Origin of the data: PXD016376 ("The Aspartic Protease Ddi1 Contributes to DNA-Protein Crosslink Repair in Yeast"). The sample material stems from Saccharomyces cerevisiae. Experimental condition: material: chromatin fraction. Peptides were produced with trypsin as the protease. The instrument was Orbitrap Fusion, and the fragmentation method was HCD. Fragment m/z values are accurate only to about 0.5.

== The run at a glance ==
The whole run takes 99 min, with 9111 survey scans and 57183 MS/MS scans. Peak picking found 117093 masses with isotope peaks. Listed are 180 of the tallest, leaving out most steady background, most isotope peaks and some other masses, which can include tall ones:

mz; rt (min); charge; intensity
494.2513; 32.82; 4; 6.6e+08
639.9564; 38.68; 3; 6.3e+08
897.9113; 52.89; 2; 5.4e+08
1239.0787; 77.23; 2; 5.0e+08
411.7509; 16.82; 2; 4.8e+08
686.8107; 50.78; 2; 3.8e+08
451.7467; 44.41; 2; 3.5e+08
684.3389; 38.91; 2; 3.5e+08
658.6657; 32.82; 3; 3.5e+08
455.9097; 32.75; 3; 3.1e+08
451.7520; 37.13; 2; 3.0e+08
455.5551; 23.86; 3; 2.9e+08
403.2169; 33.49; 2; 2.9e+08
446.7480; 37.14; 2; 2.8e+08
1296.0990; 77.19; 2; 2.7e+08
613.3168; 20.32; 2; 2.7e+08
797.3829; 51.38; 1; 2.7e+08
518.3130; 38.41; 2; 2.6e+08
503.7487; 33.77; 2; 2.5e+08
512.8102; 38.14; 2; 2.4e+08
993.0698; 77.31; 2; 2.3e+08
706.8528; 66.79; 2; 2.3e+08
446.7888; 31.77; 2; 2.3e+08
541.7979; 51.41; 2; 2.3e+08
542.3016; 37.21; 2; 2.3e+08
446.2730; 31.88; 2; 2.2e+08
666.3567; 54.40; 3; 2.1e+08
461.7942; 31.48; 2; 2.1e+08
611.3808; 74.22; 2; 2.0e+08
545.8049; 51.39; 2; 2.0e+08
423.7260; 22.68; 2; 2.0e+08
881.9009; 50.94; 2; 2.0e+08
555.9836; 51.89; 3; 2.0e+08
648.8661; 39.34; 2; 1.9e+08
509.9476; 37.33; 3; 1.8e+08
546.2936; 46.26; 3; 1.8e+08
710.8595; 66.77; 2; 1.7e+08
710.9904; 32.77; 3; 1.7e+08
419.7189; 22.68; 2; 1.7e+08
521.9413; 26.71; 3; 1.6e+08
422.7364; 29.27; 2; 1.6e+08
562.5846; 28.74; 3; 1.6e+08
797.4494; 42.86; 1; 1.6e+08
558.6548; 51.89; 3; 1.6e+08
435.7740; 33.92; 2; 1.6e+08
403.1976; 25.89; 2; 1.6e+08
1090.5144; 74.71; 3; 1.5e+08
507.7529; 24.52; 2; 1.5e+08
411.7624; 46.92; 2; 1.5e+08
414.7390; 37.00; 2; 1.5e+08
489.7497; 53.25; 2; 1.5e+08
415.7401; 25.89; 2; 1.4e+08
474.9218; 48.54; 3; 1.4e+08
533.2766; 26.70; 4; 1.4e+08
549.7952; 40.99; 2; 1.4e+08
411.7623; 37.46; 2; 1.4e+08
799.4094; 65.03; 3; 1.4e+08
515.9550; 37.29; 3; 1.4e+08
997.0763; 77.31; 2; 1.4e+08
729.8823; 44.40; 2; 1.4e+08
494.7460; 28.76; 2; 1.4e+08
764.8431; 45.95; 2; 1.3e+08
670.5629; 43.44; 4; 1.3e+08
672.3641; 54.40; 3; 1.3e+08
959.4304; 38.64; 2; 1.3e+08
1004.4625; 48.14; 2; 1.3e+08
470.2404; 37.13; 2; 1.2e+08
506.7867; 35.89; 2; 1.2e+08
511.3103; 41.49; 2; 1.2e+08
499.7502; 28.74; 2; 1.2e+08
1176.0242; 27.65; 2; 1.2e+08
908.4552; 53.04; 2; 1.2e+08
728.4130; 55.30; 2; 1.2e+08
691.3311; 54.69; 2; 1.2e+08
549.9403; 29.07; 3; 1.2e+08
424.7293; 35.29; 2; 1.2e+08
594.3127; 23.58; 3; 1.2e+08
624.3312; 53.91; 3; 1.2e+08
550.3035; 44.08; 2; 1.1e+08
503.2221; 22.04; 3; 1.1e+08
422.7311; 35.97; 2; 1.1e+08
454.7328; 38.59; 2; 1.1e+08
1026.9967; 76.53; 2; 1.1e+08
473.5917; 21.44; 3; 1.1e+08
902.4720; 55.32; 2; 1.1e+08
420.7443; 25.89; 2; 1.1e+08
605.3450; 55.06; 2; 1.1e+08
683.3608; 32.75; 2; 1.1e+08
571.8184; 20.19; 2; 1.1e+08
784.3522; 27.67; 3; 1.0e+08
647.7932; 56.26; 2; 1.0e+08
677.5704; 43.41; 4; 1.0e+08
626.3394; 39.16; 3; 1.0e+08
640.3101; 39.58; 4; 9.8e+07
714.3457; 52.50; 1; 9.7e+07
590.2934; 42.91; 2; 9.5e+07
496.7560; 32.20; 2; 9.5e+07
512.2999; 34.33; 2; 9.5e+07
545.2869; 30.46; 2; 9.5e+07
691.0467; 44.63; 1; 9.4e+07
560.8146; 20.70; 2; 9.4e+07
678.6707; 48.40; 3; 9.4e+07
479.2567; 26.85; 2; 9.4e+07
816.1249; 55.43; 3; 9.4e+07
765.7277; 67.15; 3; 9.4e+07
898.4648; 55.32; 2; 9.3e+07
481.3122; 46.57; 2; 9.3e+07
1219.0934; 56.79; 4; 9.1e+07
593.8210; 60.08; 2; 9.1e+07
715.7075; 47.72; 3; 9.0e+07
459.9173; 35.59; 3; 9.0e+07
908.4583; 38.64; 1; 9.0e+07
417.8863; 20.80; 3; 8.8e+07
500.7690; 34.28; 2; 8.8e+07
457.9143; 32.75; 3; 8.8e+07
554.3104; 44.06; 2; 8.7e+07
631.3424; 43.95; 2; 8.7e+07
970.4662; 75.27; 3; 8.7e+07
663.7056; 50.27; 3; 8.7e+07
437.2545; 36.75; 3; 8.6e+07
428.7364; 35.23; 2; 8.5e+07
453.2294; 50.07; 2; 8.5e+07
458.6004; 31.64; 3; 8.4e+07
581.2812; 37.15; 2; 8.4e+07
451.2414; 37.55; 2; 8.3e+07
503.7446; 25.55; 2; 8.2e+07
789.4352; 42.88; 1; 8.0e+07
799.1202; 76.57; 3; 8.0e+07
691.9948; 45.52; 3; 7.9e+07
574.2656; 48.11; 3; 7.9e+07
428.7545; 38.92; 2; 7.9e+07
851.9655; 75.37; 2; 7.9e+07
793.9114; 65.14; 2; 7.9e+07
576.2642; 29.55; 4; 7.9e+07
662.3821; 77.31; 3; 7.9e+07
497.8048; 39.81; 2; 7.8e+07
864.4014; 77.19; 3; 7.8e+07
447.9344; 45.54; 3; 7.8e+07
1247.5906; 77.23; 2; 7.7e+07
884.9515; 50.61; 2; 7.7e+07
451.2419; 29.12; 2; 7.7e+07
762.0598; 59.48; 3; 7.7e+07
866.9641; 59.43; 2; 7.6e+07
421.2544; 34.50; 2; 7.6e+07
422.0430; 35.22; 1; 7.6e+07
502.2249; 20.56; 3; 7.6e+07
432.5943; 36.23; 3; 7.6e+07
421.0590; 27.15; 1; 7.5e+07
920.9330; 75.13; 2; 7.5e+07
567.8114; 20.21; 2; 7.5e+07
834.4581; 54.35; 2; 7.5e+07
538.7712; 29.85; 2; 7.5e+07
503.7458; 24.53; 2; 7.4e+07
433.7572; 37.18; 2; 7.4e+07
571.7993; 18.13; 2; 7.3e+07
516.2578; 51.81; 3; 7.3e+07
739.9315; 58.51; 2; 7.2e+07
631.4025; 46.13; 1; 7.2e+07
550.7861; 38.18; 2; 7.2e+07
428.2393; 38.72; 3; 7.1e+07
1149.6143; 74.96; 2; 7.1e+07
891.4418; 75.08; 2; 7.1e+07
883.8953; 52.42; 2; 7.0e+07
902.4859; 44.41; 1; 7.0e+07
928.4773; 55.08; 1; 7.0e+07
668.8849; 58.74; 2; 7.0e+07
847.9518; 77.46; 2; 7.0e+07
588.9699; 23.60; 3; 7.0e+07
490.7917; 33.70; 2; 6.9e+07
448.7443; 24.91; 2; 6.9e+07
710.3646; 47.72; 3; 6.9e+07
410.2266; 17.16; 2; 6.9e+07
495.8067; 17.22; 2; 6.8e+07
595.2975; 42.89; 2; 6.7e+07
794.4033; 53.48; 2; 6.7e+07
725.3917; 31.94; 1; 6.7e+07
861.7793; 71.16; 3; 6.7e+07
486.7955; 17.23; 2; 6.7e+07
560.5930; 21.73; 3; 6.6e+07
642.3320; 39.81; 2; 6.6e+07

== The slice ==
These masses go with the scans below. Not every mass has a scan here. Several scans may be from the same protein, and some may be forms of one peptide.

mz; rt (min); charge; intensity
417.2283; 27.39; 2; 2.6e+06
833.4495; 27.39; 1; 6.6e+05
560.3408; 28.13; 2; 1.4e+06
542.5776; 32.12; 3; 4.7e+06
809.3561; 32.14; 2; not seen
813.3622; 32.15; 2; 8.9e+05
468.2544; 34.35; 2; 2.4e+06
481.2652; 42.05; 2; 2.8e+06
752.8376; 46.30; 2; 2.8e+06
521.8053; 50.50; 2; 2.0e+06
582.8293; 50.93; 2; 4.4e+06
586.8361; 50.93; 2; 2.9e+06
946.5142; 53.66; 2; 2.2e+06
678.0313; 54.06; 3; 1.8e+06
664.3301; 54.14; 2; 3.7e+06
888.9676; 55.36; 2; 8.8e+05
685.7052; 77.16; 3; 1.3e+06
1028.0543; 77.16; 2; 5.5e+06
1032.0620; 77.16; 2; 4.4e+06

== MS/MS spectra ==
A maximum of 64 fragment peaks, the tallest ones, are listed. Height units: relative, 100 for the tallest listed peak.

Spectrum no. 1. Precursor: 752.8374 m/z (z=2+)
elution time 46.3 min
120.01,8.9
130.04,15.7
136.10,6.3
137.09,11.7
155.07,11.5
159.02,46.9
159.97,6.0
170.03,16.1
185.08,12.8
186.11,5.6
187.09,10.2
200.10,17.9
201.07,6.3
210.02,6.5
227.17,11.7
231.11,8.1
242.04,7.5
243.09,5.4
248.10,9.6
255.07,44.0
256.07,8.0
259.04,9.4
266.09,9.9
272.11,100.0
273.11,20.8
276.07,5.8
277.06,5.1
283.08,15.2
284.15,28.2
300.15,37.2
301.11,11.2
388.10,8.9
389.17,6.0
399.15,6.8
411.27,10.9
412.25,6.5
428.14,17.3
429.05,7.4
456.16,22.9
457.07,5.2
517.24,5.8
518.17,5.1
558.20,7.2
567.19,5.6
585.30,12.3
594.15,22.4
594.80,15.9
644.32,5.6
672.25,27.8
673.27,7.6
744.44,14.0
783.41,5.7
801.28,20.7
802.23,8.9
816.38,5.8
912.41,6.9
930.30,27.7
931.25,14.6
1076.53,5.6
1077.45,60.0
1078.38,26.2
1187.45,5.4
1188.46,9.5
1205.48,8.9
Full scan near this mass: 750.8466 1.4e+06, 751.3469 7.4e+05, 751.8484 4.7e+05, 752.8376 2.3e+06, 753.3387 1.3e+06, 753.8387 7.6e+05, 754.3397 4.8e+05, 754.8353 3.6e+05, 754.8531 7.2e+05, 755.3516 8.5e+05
Fragment matches: 155.07 y1 +K[Label:13C(6)15N(2)] | 284.15 y2 +E | 399.15 y3 +D | 456.16 y4 +G | 585.30 y5 +E | 672.25 y6 +S | 801.28 y7 +E | 930.30 y8 +E | 1077.45 y9 +F | 1205.48 y10 +Q | 300.15 b2 +WL | 428.14 b3 +Q | 137.09 y1-H2O | 266.09 y2-H2O | 567.19 y5-H2O | 783.41 y7-H2O | 912.41 y8-H2O | 1187.45 y10-H2O | 1188.46 y10-NH3 | 283.08 b2-NH3 | 411.27 b3-NH3 | 558.20 b4-NH3 | 816.38 b6-NH3 | 272.11 a2 | 120.01 Imm-F | 457.07 y4 iso1 | 673.27 y6 iso1 | 802.23 y7 iso1 | 931.25 y8 iso1 | 1078.38 y9 iso1
Rank 1: WLQFEESEGDEK[Label:13C(6)15N(2)] (prob. 99%)
From: rRNA biogenesis protein RRP5 (RRP5, Q05022)

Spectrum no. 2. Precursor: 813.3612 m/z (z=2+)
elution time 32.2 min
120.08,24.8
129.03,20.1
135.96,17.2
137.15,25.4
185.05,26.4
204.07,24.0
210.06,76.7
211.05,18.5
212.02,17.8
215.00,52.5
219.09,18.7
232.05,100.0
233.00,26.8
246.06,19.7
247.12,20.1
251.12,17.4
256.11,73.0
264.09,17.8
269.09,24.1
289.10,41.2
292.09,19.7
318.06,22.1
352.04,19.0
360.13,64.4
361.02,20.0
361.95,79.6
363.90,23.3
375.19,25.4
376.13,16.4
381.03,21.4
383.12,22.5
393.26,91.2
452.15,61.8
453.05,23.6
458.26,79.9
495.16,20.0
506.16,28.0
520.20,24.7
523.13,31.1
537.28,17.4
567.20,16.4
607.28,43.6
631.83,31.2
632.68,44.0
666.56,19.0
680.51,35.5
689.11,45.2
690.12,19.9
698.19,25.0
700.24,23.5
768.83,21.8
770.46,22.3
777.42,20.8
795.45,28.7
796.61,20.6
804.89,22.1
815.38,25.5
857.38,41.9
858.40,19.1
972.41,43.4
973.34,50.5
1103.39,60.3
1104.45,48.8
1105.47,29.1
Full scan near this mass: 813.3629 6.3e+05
Fragment matches: 256.11 y2 +TK[Label:13C(6)15N(2)] | 393.26 y3 +H | 607.28 y5 +TI | 770.46 y6 +Y | 857.38 y7 +S | 972.41 y8 +D | 1103.39 y9 +M | 232.05 b2 +AC[Carbamidomethyl] | 360.13 b3 +Q | 523.13 b4 +Y | 137.15 y1-H2O | 375.19 y3-H2O | 204.07 a2 | 495.16 a4 | 506.16 y4 or b4-NH3 | 135.96 Imm-Y | 361.02 b3 iso1 | 858.40 y7 iso1 | 1104.45 y9 iso1
Rank 1: AC[Carbamidomethyl]QYMDSYTIHTK[Label:13C(6)15N(2)] (prob. 99%)
From: rRNA biogenesis protein RRP5 (RRP5, Q05022)

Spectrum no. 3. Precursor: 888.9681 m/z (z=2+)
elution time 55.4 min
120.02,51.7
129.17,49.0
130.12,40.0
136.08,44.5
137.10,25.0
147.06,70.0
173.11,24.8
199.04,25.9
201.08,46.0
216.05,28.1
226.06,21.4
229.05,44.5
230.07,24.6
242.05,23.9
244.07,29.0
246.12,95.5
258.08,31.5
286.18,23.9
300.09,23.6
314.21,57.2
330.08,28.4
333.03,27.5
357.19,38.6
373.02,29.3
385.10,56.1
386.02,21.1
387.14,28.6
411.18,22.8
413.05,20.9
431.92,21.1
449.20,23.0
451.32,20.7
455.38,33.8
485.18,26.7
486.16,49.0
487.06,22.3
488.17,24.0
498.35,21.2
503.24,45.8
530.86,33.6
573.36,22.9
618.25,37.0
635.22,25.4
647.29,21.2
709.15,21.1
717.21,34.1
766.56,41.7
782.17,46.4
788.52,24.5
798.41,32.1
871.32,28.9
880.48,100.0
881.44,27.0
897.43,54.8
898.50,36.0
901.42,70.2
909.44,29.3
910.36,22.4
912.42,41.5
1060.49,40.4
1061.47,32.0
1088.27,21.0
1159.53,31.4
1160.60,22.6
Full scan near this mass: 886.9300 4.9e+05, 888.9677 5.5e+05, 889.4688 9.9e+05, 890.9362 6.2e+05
Fragment matches: 147.06 y1 +K | 246.12 y2 +V | 503.24 y4 +QE | 618.25 y5 +D | 717.21 y6 +V | 385.10 b3 +RID | 498.35 b4 +L | 798.41 b6 +WN | 897.43 b7 +V | 449.20 b7 2+ | 1060.49 b8 +Y | 530.86 b8 2+ | 1159.53 b9 +V | 766.56 b12 2+ +DQE | 485.18 y4-H2O | 242.05 a2 | 357.19 a3 | 129.17 a1 or y1-H2O | 136.08 Imm-Y | 898.50 b7 iso1 | 1061.47 b8 iso1 | 1160.60 b9 iso1
Rank 1: RIDLWNVYVDQEVK (prob. 99%)
From: rRNA biogenesis protein RRP5 (RRP5, Q05022)

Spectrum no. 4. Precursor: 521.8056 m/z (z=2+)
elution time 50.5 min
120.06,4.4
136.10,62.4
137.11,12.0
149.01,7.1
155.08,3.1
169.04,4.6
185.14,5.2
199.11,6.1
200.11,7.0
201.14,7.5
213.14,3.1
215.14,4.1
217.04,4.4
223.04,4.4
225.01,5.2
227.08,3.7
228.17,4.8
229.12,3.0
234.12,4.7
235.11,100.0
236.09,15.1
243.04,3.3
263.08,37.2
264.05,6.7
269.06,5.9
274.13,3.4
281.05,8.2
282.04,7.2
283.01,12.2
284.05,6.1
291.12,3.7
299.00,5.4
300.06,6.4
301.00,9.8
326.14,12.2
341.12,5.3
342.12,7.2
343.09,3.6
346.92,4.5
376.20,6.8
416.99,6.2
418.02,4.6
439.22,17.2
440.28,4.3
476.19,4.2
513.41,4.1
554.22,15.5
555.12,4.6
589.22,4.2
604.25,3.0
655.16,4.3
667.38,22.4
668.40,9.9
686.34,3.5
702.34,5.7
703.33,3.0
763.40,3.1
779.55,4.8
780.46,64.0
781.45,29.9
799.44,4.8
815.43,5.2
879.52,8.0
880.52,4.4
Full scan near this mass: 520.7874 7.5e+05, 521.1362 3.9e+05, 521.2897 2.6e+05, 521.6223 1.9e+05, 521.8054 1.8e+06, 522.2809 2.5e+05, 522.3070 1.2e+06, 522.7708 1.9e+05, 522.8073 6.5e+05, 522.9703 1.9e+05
Fragment matches: 155.08 y1 +K[Label:13C(6)15N(2)] | 269.06 y2 +N | 326.14 y3 +G | 439.22 y4 +L | 554.22 y5 +D | 667.38 y6 +L | 780.46 y7 +L | 879.52 y8 +V | 263.08 b2 +YV | 376.20 b3 +L | 604.25 b5 +LD | 763.40 y7-NH3 | 235.11 a2 | 555.12 y5 iso1 | 668.40 y6 iso1 | 781.45 y7 iso1 | 880.52 y8 iso1
Rank 1: YVLLDLGNK[Label:13C(6)15N(2)] (prob. 99%)
From: rRNA biogenesis protein RRP5 (RRP5, Q05022)

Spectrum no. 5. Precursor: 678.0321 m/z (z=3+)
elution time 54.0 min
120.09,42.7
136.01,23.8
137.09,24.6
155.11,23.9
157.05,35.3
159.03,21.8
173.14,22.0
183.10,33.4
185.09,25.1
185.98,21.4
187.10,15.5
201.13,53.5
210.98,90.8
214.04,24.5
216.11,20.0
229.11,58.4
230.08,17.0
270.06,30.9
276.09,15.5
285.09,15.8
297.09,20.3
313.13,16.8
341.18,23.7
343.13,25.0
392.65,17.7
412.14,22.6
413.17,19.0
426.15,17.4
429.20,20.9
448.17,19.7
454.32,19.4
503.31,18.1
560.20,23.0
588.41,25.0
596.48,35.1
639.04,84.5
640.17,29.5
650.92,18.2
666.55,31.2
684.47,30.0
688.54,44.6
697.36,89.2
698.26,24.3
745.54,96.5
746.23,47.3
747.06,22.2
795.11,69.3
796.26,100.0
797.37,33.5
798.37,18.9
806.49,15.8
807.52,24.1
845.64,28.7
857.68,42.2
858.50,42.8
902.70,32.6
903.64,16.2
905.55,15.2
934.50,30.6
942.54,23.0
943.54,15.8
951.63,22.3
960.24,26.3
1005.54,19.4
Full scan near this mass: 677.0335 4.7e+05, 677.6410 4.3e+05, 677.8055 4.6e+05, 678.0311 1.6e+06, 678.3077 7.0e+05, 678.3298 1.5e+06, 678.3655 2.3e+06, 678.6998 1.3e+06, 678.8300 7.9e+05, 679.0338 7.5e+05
Fragment matches: 155.11 y1 +K[Label:13C(6)15N(2)] | 270.06 y2 +D | 341.18 y3 +A | 454.32 y4 +I | 684.47 y6 +TE | 934.50 y8 +HI | 1005.54 y9 +A | 503.31 y9 2+ | 560.20 y10 2+ +L | 588.41 y11 2+ +G | 392.65 y11 3+ | 639.04 y12 2+ +T | 688.54 y13 2+ +V | 745.54 y14 2+ +N | 795.11 y15 2+ +V | 845.64 y16 2+ +T | 902.70 y17 2+ +N | 960.24 y18 2+ +D | 229.11 b2 +LD | 343.13 b3 +N | 137.09 y1-H2O | 426.15 b4-H2O | 201.13 a2
Rank 1: LDNTVNVTGLAHITEIADK[Label:13C(6)15N(2)] (prob. 99%)
From: rRNA biogenesis protein RRP5 (RRP5, Q05022)

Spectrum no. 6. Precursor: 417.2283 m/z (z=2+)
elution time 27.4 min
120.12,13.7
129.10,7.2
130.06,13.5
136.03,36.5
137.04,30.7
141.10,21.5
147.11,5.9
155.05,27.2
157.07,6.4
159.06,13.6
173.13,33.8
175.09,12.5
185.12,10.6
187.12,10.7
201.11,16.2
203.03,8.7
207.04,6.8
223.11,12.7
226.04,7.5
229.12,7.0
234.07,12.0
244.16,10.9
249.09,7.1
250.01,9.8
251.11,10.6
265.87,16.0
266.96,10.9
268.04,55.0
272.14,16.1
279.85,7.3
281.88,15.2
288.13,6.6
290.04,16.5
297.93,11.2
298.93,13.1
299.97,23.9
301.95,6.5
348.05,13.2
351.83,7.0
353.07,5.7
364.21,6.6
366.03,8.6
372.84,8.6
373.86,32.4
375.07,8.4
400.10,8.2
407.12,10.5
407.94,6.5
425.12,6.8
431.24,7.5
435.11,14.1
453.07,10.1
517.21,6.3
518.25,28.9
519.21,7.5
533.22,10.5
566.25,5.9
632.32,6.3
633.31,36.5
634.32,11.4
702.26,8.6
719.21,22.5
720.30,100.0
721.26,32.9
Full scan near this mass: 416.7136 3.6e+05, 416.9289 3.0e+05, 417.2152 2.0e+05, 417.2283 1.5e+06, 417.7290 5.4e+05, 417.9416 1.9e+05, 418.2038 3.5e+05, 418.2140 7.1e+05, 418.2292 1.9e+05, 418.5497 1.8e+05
Fragment matches: 155.05 y1 +K[Label:13C(6)15N(2)] | 268.04 y2 +L | 431.24 y3 +Y | 518.25 y4 +S | 633.31 y5 +D | 720.30 y6 +S | 201.11 b2 +LS | 566.25 b5 +DSY | 702.26 y6-H2O | 173.13 a2 | 288.13 a3 | 136.03 Imm-Y | 519.21 y4 iso1 | 634.32 y5 iso1 | 721.26 y6 iso1
Rank 1: LSDSYLK[Label:13C(6)15N(2)] (prob. 99%)
From: rRNA biogenesis protein RRP5 (RRP5, Q05022)

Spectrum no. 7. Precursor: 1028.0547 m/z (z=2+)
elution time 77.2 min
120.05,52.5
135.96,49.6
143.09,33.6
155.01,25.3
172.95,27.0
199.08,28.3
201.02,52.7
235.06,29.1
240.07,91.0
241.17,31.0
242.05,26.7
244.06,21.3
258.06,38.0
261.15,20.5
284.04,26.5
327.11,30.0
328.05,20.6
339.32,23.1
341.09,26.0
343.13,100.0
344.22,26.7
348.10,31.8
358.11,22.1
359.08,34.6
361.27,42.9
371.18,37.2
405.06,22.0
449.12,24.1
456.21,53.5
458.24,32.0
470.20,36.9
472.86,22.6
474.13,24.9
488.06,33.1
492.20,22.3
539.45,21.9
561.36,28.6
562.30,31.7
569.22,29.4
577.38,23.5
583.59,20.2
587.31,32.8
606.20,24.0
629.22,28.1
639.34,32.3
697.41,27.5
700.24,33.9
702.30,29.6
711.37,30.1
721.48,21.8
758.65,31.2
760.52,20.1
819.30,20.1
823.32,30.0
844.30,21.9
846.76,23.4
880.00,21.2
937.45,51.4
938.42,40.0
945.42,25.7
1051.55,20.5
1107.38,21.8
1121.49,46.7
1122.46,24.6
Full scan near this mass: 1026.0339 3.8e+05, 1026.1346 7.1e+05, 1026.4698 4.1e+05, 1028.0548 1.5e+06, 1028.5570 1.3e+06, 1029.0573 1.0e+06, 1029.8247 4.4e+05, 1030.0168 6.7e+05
Fragment matches: 361.27 y3 +TLK | 561.36 y5 +SL | 823.32 y7 +DF | 937.45 y8 +N | 1121.49 y10 +AL | 201.02 b2 +VT | 258.06 b3 +G | 371.18 b4 +I | 458.24 b5 +S | 819.30 b8 +FIT | 240.07 b3-H2O | 587.31 b6-H2O | 577.38 a6 | 120.05 Imm-F | 1122.46 y10 iso1
Rank 1: VTGISFITDALNDFSLTLK (prob. 99%)
From: rRNA biogenesis protein RRP5 (RRP5, Q05022)

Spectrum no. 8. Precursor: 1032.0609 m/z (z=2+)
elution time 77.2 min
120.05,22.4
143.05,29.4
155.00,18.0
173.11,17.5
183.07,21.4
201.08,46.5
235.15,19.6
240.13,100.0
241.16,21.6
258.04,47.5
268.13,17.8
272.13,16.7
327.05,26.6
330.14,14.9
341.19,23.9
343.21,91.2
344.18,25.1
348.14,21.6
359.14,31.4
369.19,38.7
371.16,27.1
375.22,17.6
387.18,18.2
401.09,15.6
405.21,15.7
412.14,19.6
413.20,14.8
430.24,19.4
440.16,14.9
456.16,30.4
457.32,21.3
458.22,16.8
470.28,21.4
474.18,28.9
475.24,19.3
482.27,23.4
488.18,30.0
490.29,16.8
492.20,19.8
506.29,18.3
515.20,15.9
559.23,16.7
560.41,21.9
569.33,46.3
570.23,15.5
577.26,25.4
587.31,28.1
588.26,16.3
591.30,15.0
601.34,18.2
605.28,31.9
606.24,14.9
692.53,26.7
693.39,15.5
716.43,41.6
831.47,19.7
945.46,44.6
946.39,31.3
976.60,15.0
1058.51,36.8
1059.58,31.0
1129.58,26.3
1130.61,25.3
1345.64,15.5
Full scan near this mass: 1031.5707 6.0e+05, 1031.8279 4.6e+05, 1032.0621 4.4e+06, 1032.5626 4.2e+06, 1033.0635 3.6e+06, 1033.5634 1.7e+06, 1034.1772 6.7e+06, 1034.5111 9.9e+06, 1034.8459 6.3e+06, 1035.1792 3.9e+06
Compared with scan 7, the neutral mass is about 8.01 Da heavier. Shared peaks include that scan's b2, b3, b4 and b5. Moved by the same mass: that scan's y3 to 369.19, y5 to 569.33, y7 to 831.47, y8 to 945.46, y10 to 1129.58.
Fragment matches: 155.00 y1 +K[Label:13C(6)15N(2)] | 268.13 y2 +L | 369.19 y3 +T | 482.27 y4 +L | 569.33 y5 +S | 716.43 y6 +F | 831.47 y7 +D | 945.46 y8 +N | 1058.51 y9 +L | 1129.58 y10 +A | 1345.64 y12 +TD | 201.08 b2 +VT | 258.04 b3 +G | 371.16 b4 +I | 458.22 b5 +S | 605.28 b6 +F | 183.07 b2-H2O | 240.13 b3-H2O | 440.16 b5-H2O | 587.31 b6-H2O | 173.11 a2 | 343.21 a4 | 430.24 a5 | 577.26 a6 | 120.05 Imm-F | 570.23 y5 iso1 | 606.24 b6 iso1 | 946.39 y8 iso1 | 1059.58 y9 iso1
Rank 1: VTGISFITDALNDFSLTLK[Label:13C(6)15N(2)] (prob. 99%)
From: rRNA biogenesis protein RRP5 (RRP5, Q05022)

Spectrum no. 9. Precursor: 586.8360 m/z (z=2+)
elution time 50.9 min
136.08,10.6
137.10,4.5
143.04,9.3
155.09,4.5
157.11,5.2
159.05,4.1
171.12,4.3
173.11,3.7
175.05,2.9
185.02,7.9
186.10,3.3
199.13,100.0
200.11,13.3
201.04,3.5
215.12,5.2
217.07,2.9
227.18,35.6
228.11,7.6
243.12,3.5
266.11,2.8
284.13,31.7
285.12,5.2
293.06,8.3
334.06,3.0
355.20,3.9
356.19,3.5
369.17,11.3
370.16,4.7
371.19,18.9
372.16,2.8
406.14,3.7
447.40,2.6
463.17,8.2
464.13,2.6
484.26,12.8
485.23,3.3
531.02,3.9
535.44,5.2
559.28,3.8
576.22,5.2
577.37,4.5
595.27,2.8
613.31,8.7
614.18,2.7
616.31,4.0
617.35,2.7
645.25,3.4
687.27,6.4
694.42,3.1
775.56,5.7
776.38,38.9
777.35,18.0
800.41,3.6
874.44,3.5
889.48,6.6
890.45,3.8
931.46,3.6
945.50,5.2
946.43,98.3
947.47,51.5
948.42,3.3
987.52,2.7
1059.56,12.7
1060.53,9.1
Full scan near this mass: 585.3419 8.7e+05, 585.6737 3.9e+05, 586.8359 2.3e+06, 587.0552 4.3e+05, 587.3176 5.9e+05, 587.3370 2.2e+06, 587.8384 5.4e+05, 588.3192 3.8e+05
Fragment matches: 155.09 y1 +K[Label:13C(6)15N(2)] | 284.13 y2 +E | 371.19 y3 +S | 484.26 y4 +I | 613.31 y5 +E | 776.38 y6 +Y | 946.43 y8 +GI | 1059.56 y9 +L | 227.18 b2 +LL | 595.27 y5-H2O | 199.13 a2 | 369.17 a4 | 136.08 Imm-Y | 372.16 y3 iso1 | 485.23 y4 iso1 | 614.18 y5 iso1 | 777.35 y6 iso1 | 947.47 y8 iso1 | 1060.53 y9 iso1
Rank 1: LLGIYEISEK[Label:13C(6)15N(2)] (prob. 99%)
From: rRNA biogenesis protein RRP5 (RRP5, Q05022)

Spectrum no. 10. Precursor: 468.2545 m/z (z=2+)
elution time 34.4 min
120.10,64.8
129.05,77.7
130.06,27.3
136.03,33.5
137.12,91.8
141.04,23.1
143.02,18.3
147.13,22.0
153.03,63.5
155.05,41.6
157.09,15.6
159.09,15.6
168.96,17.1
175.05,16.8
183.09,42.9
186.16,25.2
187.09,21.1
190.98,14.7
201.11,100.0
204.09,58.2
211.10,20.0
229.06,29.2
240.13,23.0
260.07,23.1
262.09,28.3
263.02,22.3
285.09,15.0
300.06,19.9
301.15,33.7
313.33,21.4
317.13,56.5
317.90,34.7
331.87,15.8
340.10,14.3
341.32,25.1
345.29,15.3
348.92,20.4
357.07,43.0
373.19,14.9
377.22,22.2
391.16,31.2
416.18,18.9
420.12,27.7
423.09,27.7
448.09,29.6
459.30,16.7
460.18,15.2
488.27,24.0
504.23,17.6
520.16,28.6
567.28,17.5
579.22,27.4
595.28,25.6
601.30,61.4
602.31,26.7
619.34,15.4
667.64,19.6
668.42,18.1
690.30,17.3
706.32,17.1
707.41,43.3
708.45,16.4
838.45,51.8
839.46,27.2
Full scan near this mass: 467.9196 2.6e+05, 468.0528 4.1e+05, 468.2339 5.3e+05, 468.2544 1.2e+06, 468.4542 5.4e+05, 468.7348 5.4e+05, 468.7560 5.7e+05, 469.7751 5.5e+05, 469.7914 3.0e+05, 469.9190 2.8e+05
Fragment matches: 147.13 y1 +K | 204.09 y2 +G | 317.13 y3 +L | 416.18 y4 +V | 579.22 y5 +Y | 707.41 y6 +Q | 838.45 y7 +M | 229.06 b2 +PM | 357.07 b3 +Q | 520.16 b4 +Y | 619.34 b5 +V | 129.05 y1-H2O | 690.30 y6-NH3 | 211.10 b2-H2O | 340.10 b3-NH3 | 201.11 a2 | 459.30 parent-H2O 2+ | 136.03 Imm-Y | 708.45 y6 iso1 | 839.46 y7 iso1
Rank 1: PMQYVLGK (prob. 99%)
From: rRNA biogenesis protein RRP5 (RRP5, Q05022)

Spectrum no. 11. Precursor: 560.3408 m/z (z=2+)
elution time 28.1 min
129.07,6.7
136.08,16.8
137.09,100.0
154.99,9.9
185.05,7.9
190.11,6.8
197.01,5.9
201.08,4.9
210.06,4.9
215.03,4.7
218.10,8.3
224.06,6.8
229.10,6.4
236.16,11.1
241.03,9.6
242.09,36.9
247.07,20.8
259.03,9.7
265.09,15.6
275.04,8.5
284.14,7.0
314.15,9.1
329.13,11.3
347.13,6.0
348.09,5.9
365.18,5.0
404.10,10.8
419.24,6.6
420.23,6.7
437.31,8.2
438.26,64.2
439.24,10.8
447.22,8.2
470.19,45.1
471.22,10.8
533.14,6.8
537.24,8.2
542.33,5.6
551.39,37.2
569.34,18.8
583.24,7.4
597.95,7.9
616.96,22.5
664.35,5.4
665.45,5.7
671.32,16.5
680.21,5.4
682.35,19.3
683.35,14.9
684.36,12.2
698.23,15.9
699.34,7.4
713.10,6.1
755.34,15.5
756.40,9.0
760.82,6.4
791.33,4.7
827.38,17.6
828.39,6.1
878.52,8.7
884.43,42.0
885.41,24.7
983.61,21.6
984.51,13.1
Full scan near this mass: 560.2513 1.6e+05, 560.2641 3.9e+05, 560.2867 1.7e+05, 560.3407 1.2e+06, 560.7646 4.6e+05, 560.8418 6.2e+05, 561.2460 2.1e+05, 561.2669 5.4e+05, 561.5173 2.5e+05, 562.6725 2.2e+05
Fragment matches: 154.99 y1 +K[Label:13C(6)15N(2)] | 242.09 y2 +S | 438.26 y4 +PV | 537.24 y5 +V | 684.36 y6 +F | 755.34 y7 +A | 884.43 y8 +E | 983.61 y9 +V | 236.16 b2 +K[Label:13C(6)15N(2)]V | 365.18 b3 +E | 583.24 b5 +AF | 682.35 b6 +V | 878.52 b8 +PV | 137.09 y1-H2O | 224.06 y2-H2O | 420.23 y4-H2O | 218.10 b2-H2O | 347.13 b3-H2O | 419.24 b4-NH3 | 664.35 b6-H2O | 665.45 b6-NH3 | 551.39 parent-H2O 2+ | 439.24 y4 iso1 | 756.40 y7 iso1 | 885.41 y8 iso1 | 984.51 y9 iso1
Rank 1: K[Label:13C(6)15N(2)]VEAFVPVSK[Label:13C(6)15N(2)] (prob. 99%)
From: rRNA biogenesis protein RRP5 (RRP5, Q05022)

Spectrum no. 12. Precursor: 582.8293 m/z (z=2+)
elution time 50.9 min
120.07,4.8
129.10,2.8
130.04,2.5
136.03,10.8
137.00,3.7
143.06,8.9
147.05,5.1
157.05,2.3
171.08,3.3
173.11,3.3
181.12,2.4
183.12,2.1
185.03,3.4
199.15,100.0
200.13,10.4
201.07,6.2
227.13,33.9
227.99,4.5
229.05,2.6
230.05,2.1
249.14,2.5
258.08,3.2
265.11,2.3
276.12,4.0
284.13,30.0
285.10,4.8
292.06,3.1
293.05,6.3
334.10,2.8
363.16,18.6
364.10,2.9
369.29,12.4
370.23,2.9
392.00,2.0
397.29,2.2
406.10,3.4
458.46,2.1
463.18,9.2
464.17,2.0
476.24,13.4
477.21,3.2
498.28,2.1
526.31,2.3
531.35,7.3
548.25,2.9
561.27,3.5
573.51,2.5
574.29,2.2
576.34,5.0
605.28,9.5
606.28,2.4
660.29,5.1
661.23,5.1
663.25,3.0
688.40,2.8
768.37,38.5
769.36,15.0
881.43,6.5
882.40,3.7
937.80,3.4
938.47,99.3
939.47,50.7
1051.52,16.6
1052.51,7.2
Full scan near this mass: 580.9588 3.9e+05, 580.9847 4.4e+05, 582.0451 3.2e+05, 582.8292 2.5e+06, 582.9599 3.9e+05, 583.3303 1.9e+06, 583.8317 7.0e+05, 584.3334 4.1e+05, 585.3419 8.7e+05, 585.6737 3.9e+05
Compared with scan 9, the neutral mass is about 8.01 Da lighter. Shared peaks include scan 9's b2. Shifted by that mass: that scan's y1 to 147.05, y2 to 276.12, y3 to 363.16, y4 to 476.24, y5 to 605.28.
Fragment matches: 147.05 y1 +K | 276.12 y2 +E | 363.16 y3 +S | 476.24 y4 +I | 605.28 y5 +E | 768.37 y6 +Y | 881.43 y7 +I | 938.47 y8 +G | 1051.52 y9 +L | 526.31 y9 2+ | 227.13 b2 +LL | 284.13 b3 +G | 397.29 b4 +I | 129.10 y1-H2O | 258.08 y2-H2O | 199.15 a2 | 369.29 a4 | 136.03 Imm-Y | 364.10 y3 iso1 | 477.21 y4 iso1 | 606.28 y5 iso1 | 769.36 y6 iso1 | 882.40 y7 iso1 | 939.47 y8 iso1 | 1052.51 y9 iso1
Rank 1: LLGIYEISEK (prob. 99%)
From: rRNA biogenesis protein RRP5 (RRP5, Q05022)

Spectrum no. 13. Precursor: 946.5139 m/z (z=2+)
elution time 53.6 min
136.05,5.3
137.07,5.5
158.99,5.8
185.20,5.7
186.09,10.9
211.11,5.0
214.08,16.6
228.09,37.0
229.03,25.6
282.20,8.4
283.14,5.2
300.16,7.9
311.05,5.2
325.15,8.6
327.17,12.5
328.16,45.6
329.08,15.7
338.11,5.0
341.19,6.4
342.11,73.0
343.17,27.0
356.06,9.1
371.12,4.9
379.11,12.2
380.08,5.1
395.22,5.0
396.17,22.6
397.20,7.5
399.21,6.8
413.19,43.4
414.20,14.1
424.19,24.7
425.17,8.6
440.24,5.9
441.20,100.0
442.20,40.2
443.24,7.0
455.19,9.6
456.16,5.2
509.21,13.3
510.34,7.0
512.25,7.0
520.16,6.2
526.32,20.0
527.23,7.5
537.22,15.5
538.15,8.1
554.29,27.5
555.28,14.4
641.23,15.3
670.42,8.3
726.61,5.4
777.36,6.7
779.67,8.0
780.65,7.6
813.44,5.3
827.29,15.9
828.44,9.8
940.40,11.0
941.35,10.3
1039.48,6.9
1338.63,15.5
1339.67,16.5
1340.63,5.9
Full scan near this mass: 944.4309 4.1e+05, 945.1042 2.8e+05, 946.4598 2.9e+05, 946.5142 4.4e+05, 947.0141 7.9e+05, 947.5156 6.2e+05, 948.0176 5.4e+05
Fragment matches: 397.20 y3 +QNK[Label:13C(6)15N(2)] | 641.23 y5 +DE | 827.29 y7 +SV | 940.40 y8 +L | 1039.48 y9 +V | 520.16 y9 2+ | 1338.63 y12 +PTT | 228.09 b2 +IN | 342.11 b3 +N | 441.20 b4 +V | 554.29 b5 +I | 137.07 y1-H2O | 379.11 y3-H2O | 509.21 y4-NH3 | 211.11 b2-NH3 | 325.15 b3-NH3 | 424.19 b4-NH3 | 537.22 b5-NH3 | 413.19 a4 | 526.32 a5 or y4 | 425.17 b4-NH3 iso1 | 442.20 b4 iso1 | 828.44 y7 iso1
Rank 1: INNVIPTTVLSVDEQNK[Label:13C(6)15N(2)] (prob. 99%)
From: rRNA biogenesis protein RRP5 (RRP5, Q05022)

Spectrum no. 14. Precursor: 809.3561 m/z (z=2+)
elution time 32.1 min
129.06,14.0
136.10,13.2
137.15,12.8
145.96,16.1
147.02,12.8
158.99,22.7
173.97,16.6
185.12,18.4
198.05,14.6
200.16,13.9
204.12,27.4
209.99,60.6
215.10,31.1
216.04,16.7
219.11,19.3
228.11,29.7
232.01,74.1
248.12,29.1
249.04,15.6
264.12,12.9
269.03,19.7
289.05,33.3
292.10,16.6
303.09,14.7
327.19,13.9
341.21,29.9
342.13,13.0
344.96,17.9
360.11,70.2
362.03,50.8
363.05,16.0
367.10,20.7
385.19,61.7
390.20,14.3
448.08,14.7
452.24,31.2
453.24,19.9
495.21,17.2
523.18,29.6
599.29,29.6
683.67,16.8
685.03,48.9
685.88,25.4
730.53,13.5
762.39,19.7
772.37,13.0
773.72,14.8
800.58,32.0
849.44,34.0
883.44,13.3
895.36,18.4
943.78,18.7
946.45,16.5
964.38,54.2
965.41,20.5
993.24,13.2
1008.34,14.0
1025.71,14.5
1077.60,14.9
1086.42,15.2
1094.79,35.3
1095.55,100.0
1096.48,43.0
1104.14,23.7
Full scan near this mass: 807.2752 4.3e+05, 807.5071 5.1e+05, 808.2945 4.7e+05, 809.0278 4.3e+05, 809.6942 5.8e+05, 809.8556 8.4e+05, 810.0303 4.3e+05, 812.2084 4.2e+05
Relative to scan 2, this peptide measures about 8.01 Da lighter. Shared peaks include that scan's b2, b3 and b4. Moved by the same mass: that scan's y2 to 248.12, y3 to 385.19, y5 to 599.29, y6 to 762.39, y7 to 849.44.
Fragment matches: 248.12 y2 +TK | 385.19 y3 +H | 599.29 y5 +TI | 762.39 y6 +Y | 849.44 y7 +S | 964.38 y8 +D | 1095.55 y9 +M | 232.01 b2 +AC[Carbamidomethyl] | 360.11 b3 +Q | 523.18 b4 +Y | 129.06 y1-H2O | 946.45 y8-H2O | 204.12 a2 | 495.21 a4 | 800.58 parent-H2O 2+ | 136.10 Imm-Y | 965.41 y8 iso1 | 1096.48 y9 iso1
Rank 1: AC[Carbamidomethyl]QYMDSYTIHTK (prob. 99%)
From: rRNA biogenesis protein RRP5 (RRP5, Q05022)

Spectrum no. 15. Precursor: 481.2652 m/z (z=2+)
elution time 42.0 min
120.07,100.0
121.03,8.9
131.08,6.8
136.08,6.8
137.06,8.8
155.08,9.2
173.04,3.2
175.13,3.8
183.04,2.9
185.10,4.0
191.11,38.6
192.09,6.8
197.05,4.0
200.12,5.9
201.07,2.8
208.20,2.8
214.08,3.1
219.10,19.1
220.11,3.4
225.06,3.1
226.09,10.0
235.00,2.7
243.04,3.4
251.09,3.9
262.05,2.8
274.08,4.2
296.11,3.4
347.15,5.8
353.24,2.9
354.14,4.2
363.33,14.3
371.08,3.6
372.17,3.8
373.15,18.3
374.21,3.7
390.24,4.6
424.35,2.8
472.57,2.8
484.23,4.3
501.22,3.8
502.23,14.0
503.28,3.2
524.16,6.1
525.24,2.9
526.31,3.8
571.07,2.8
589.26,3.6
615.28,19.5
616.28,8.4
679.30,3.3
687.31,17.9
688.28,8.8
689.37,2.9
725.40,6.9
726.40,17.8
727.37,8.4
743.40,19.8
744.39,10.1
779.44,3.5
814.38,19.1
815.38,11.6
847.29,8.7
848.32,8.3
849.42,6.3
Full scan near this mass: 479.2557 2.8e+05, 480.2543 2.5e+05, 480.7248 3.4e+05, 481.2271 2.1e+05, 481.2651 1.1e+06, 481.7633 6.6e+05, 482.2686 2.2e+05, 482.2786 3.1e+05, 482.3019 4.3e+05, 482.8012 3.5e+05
Fragment matches: 155.08 y1 +K[Label:13C(6)15N(2)] | 226.09 y2 +A | 373.15 y3 +F | 502.23 y4 +E | 615.28 y5 +L | 743.40 y6 +Q | 372.17 y6 2+ | 814.38 y7 +A | 219.10 b2 +FA | 347.15 b3 +Q | 589.26 b5 +LE | 137.06 y1-H2O | 208.20 y2-H2O | 484.23 y4-H2O | 725.40 y6-H2O | 726.40 y6-NH3 | 363.33 y6-H2O 2+ | 191.11 a2 | 374.21 y3 iso1 | 503.28 y4 iso1 | 616.28 y5 iso1 | 727.37 y6-NH3 iso1 | 744.39 y6 iso1 | 815.38 y7 iso1
Rank 1: FAQLEFAK[Label:13C(6)15N(2)] (prob. 99%)
From: rRNA biogenesis protein RRP5 (RRP5, Q05022)

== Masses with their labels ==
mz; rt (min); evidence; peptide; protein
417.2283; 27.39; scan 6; LSDSYLK[Label:13C(6)15N(2)]; RRP5
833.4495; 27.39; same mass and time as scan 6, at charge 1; LSDSYLK[Label:13C(6)15N(2)]; RRP5
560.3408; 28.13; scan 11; K[Label:13C(6)15N(2)]VEAFVPVSK[Label:13C(6)15N(2)]; RRP5
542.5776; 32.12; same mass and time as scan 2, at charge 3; AC[Carbamidomethyl]QYMDSYTIHTK[Label:13C(6)15N(2)]; RRP5
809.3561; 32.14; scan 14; AC[Carbamidomethyl]QYMDSYTIHTK; RRP5
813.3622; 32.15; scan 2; AC[Carbamidomethyl]QYMDSYTIHTK[Label:13C(6)15N(2)]; RRP5
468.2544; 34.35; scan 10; PMQYVLGK; RRP5
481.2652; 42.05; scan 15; FAQLEFAK[Label:13C(6)15N(2)]; RRP5
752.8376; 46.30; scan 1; WLQFEESEGDEK[Label:13C(6)15N(2)]; RRP5
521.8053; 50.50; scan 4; YVLLDLGNK[Label:13C(6)15N(2)]; RRP5
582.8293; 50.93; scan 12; LLGIYEISEK; RRP5
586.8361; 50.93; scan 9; LLGIYEISEK[Label:13C(6)15N(2)]; RRP5
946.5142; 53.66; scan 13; INNVIPTTVLSVDEQNK[Label:13C(6)15N(2)]; RRP5
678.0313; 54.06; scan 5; LDNTVNVTGLAHITEIADK[Label:13C(6)15N(2)]; RRP5
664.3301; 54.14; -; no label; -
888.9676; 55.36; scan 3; RIDLWNVYVDQEVK; RRP5
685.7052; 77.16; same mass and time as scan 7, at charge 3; VTGISFITDALNDFSLTLK; RRP5
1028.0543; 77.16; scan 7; VTGISFITDALNDFSLTLK; RRP5
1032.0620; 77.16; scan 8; VTGISFITDALNDFSLTLK[Label:13C(6)15N(2)]; RRP5

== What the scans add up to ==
- Scans 1, 2, 3, 4, 5, 6, 7, 8, 9, 10, 11, 12, 13, 14 and 15: 12 peptides of rRNA biogenesis protein RRP5 (RRP5, Q05022). These scans cover residues 1102-1129, 1136-1152, 1199-1215, 1223-1230, 1284-1302, 1540-1562, 1624-1631, 1651-1664 and 1695-1706 of its 1729 residues.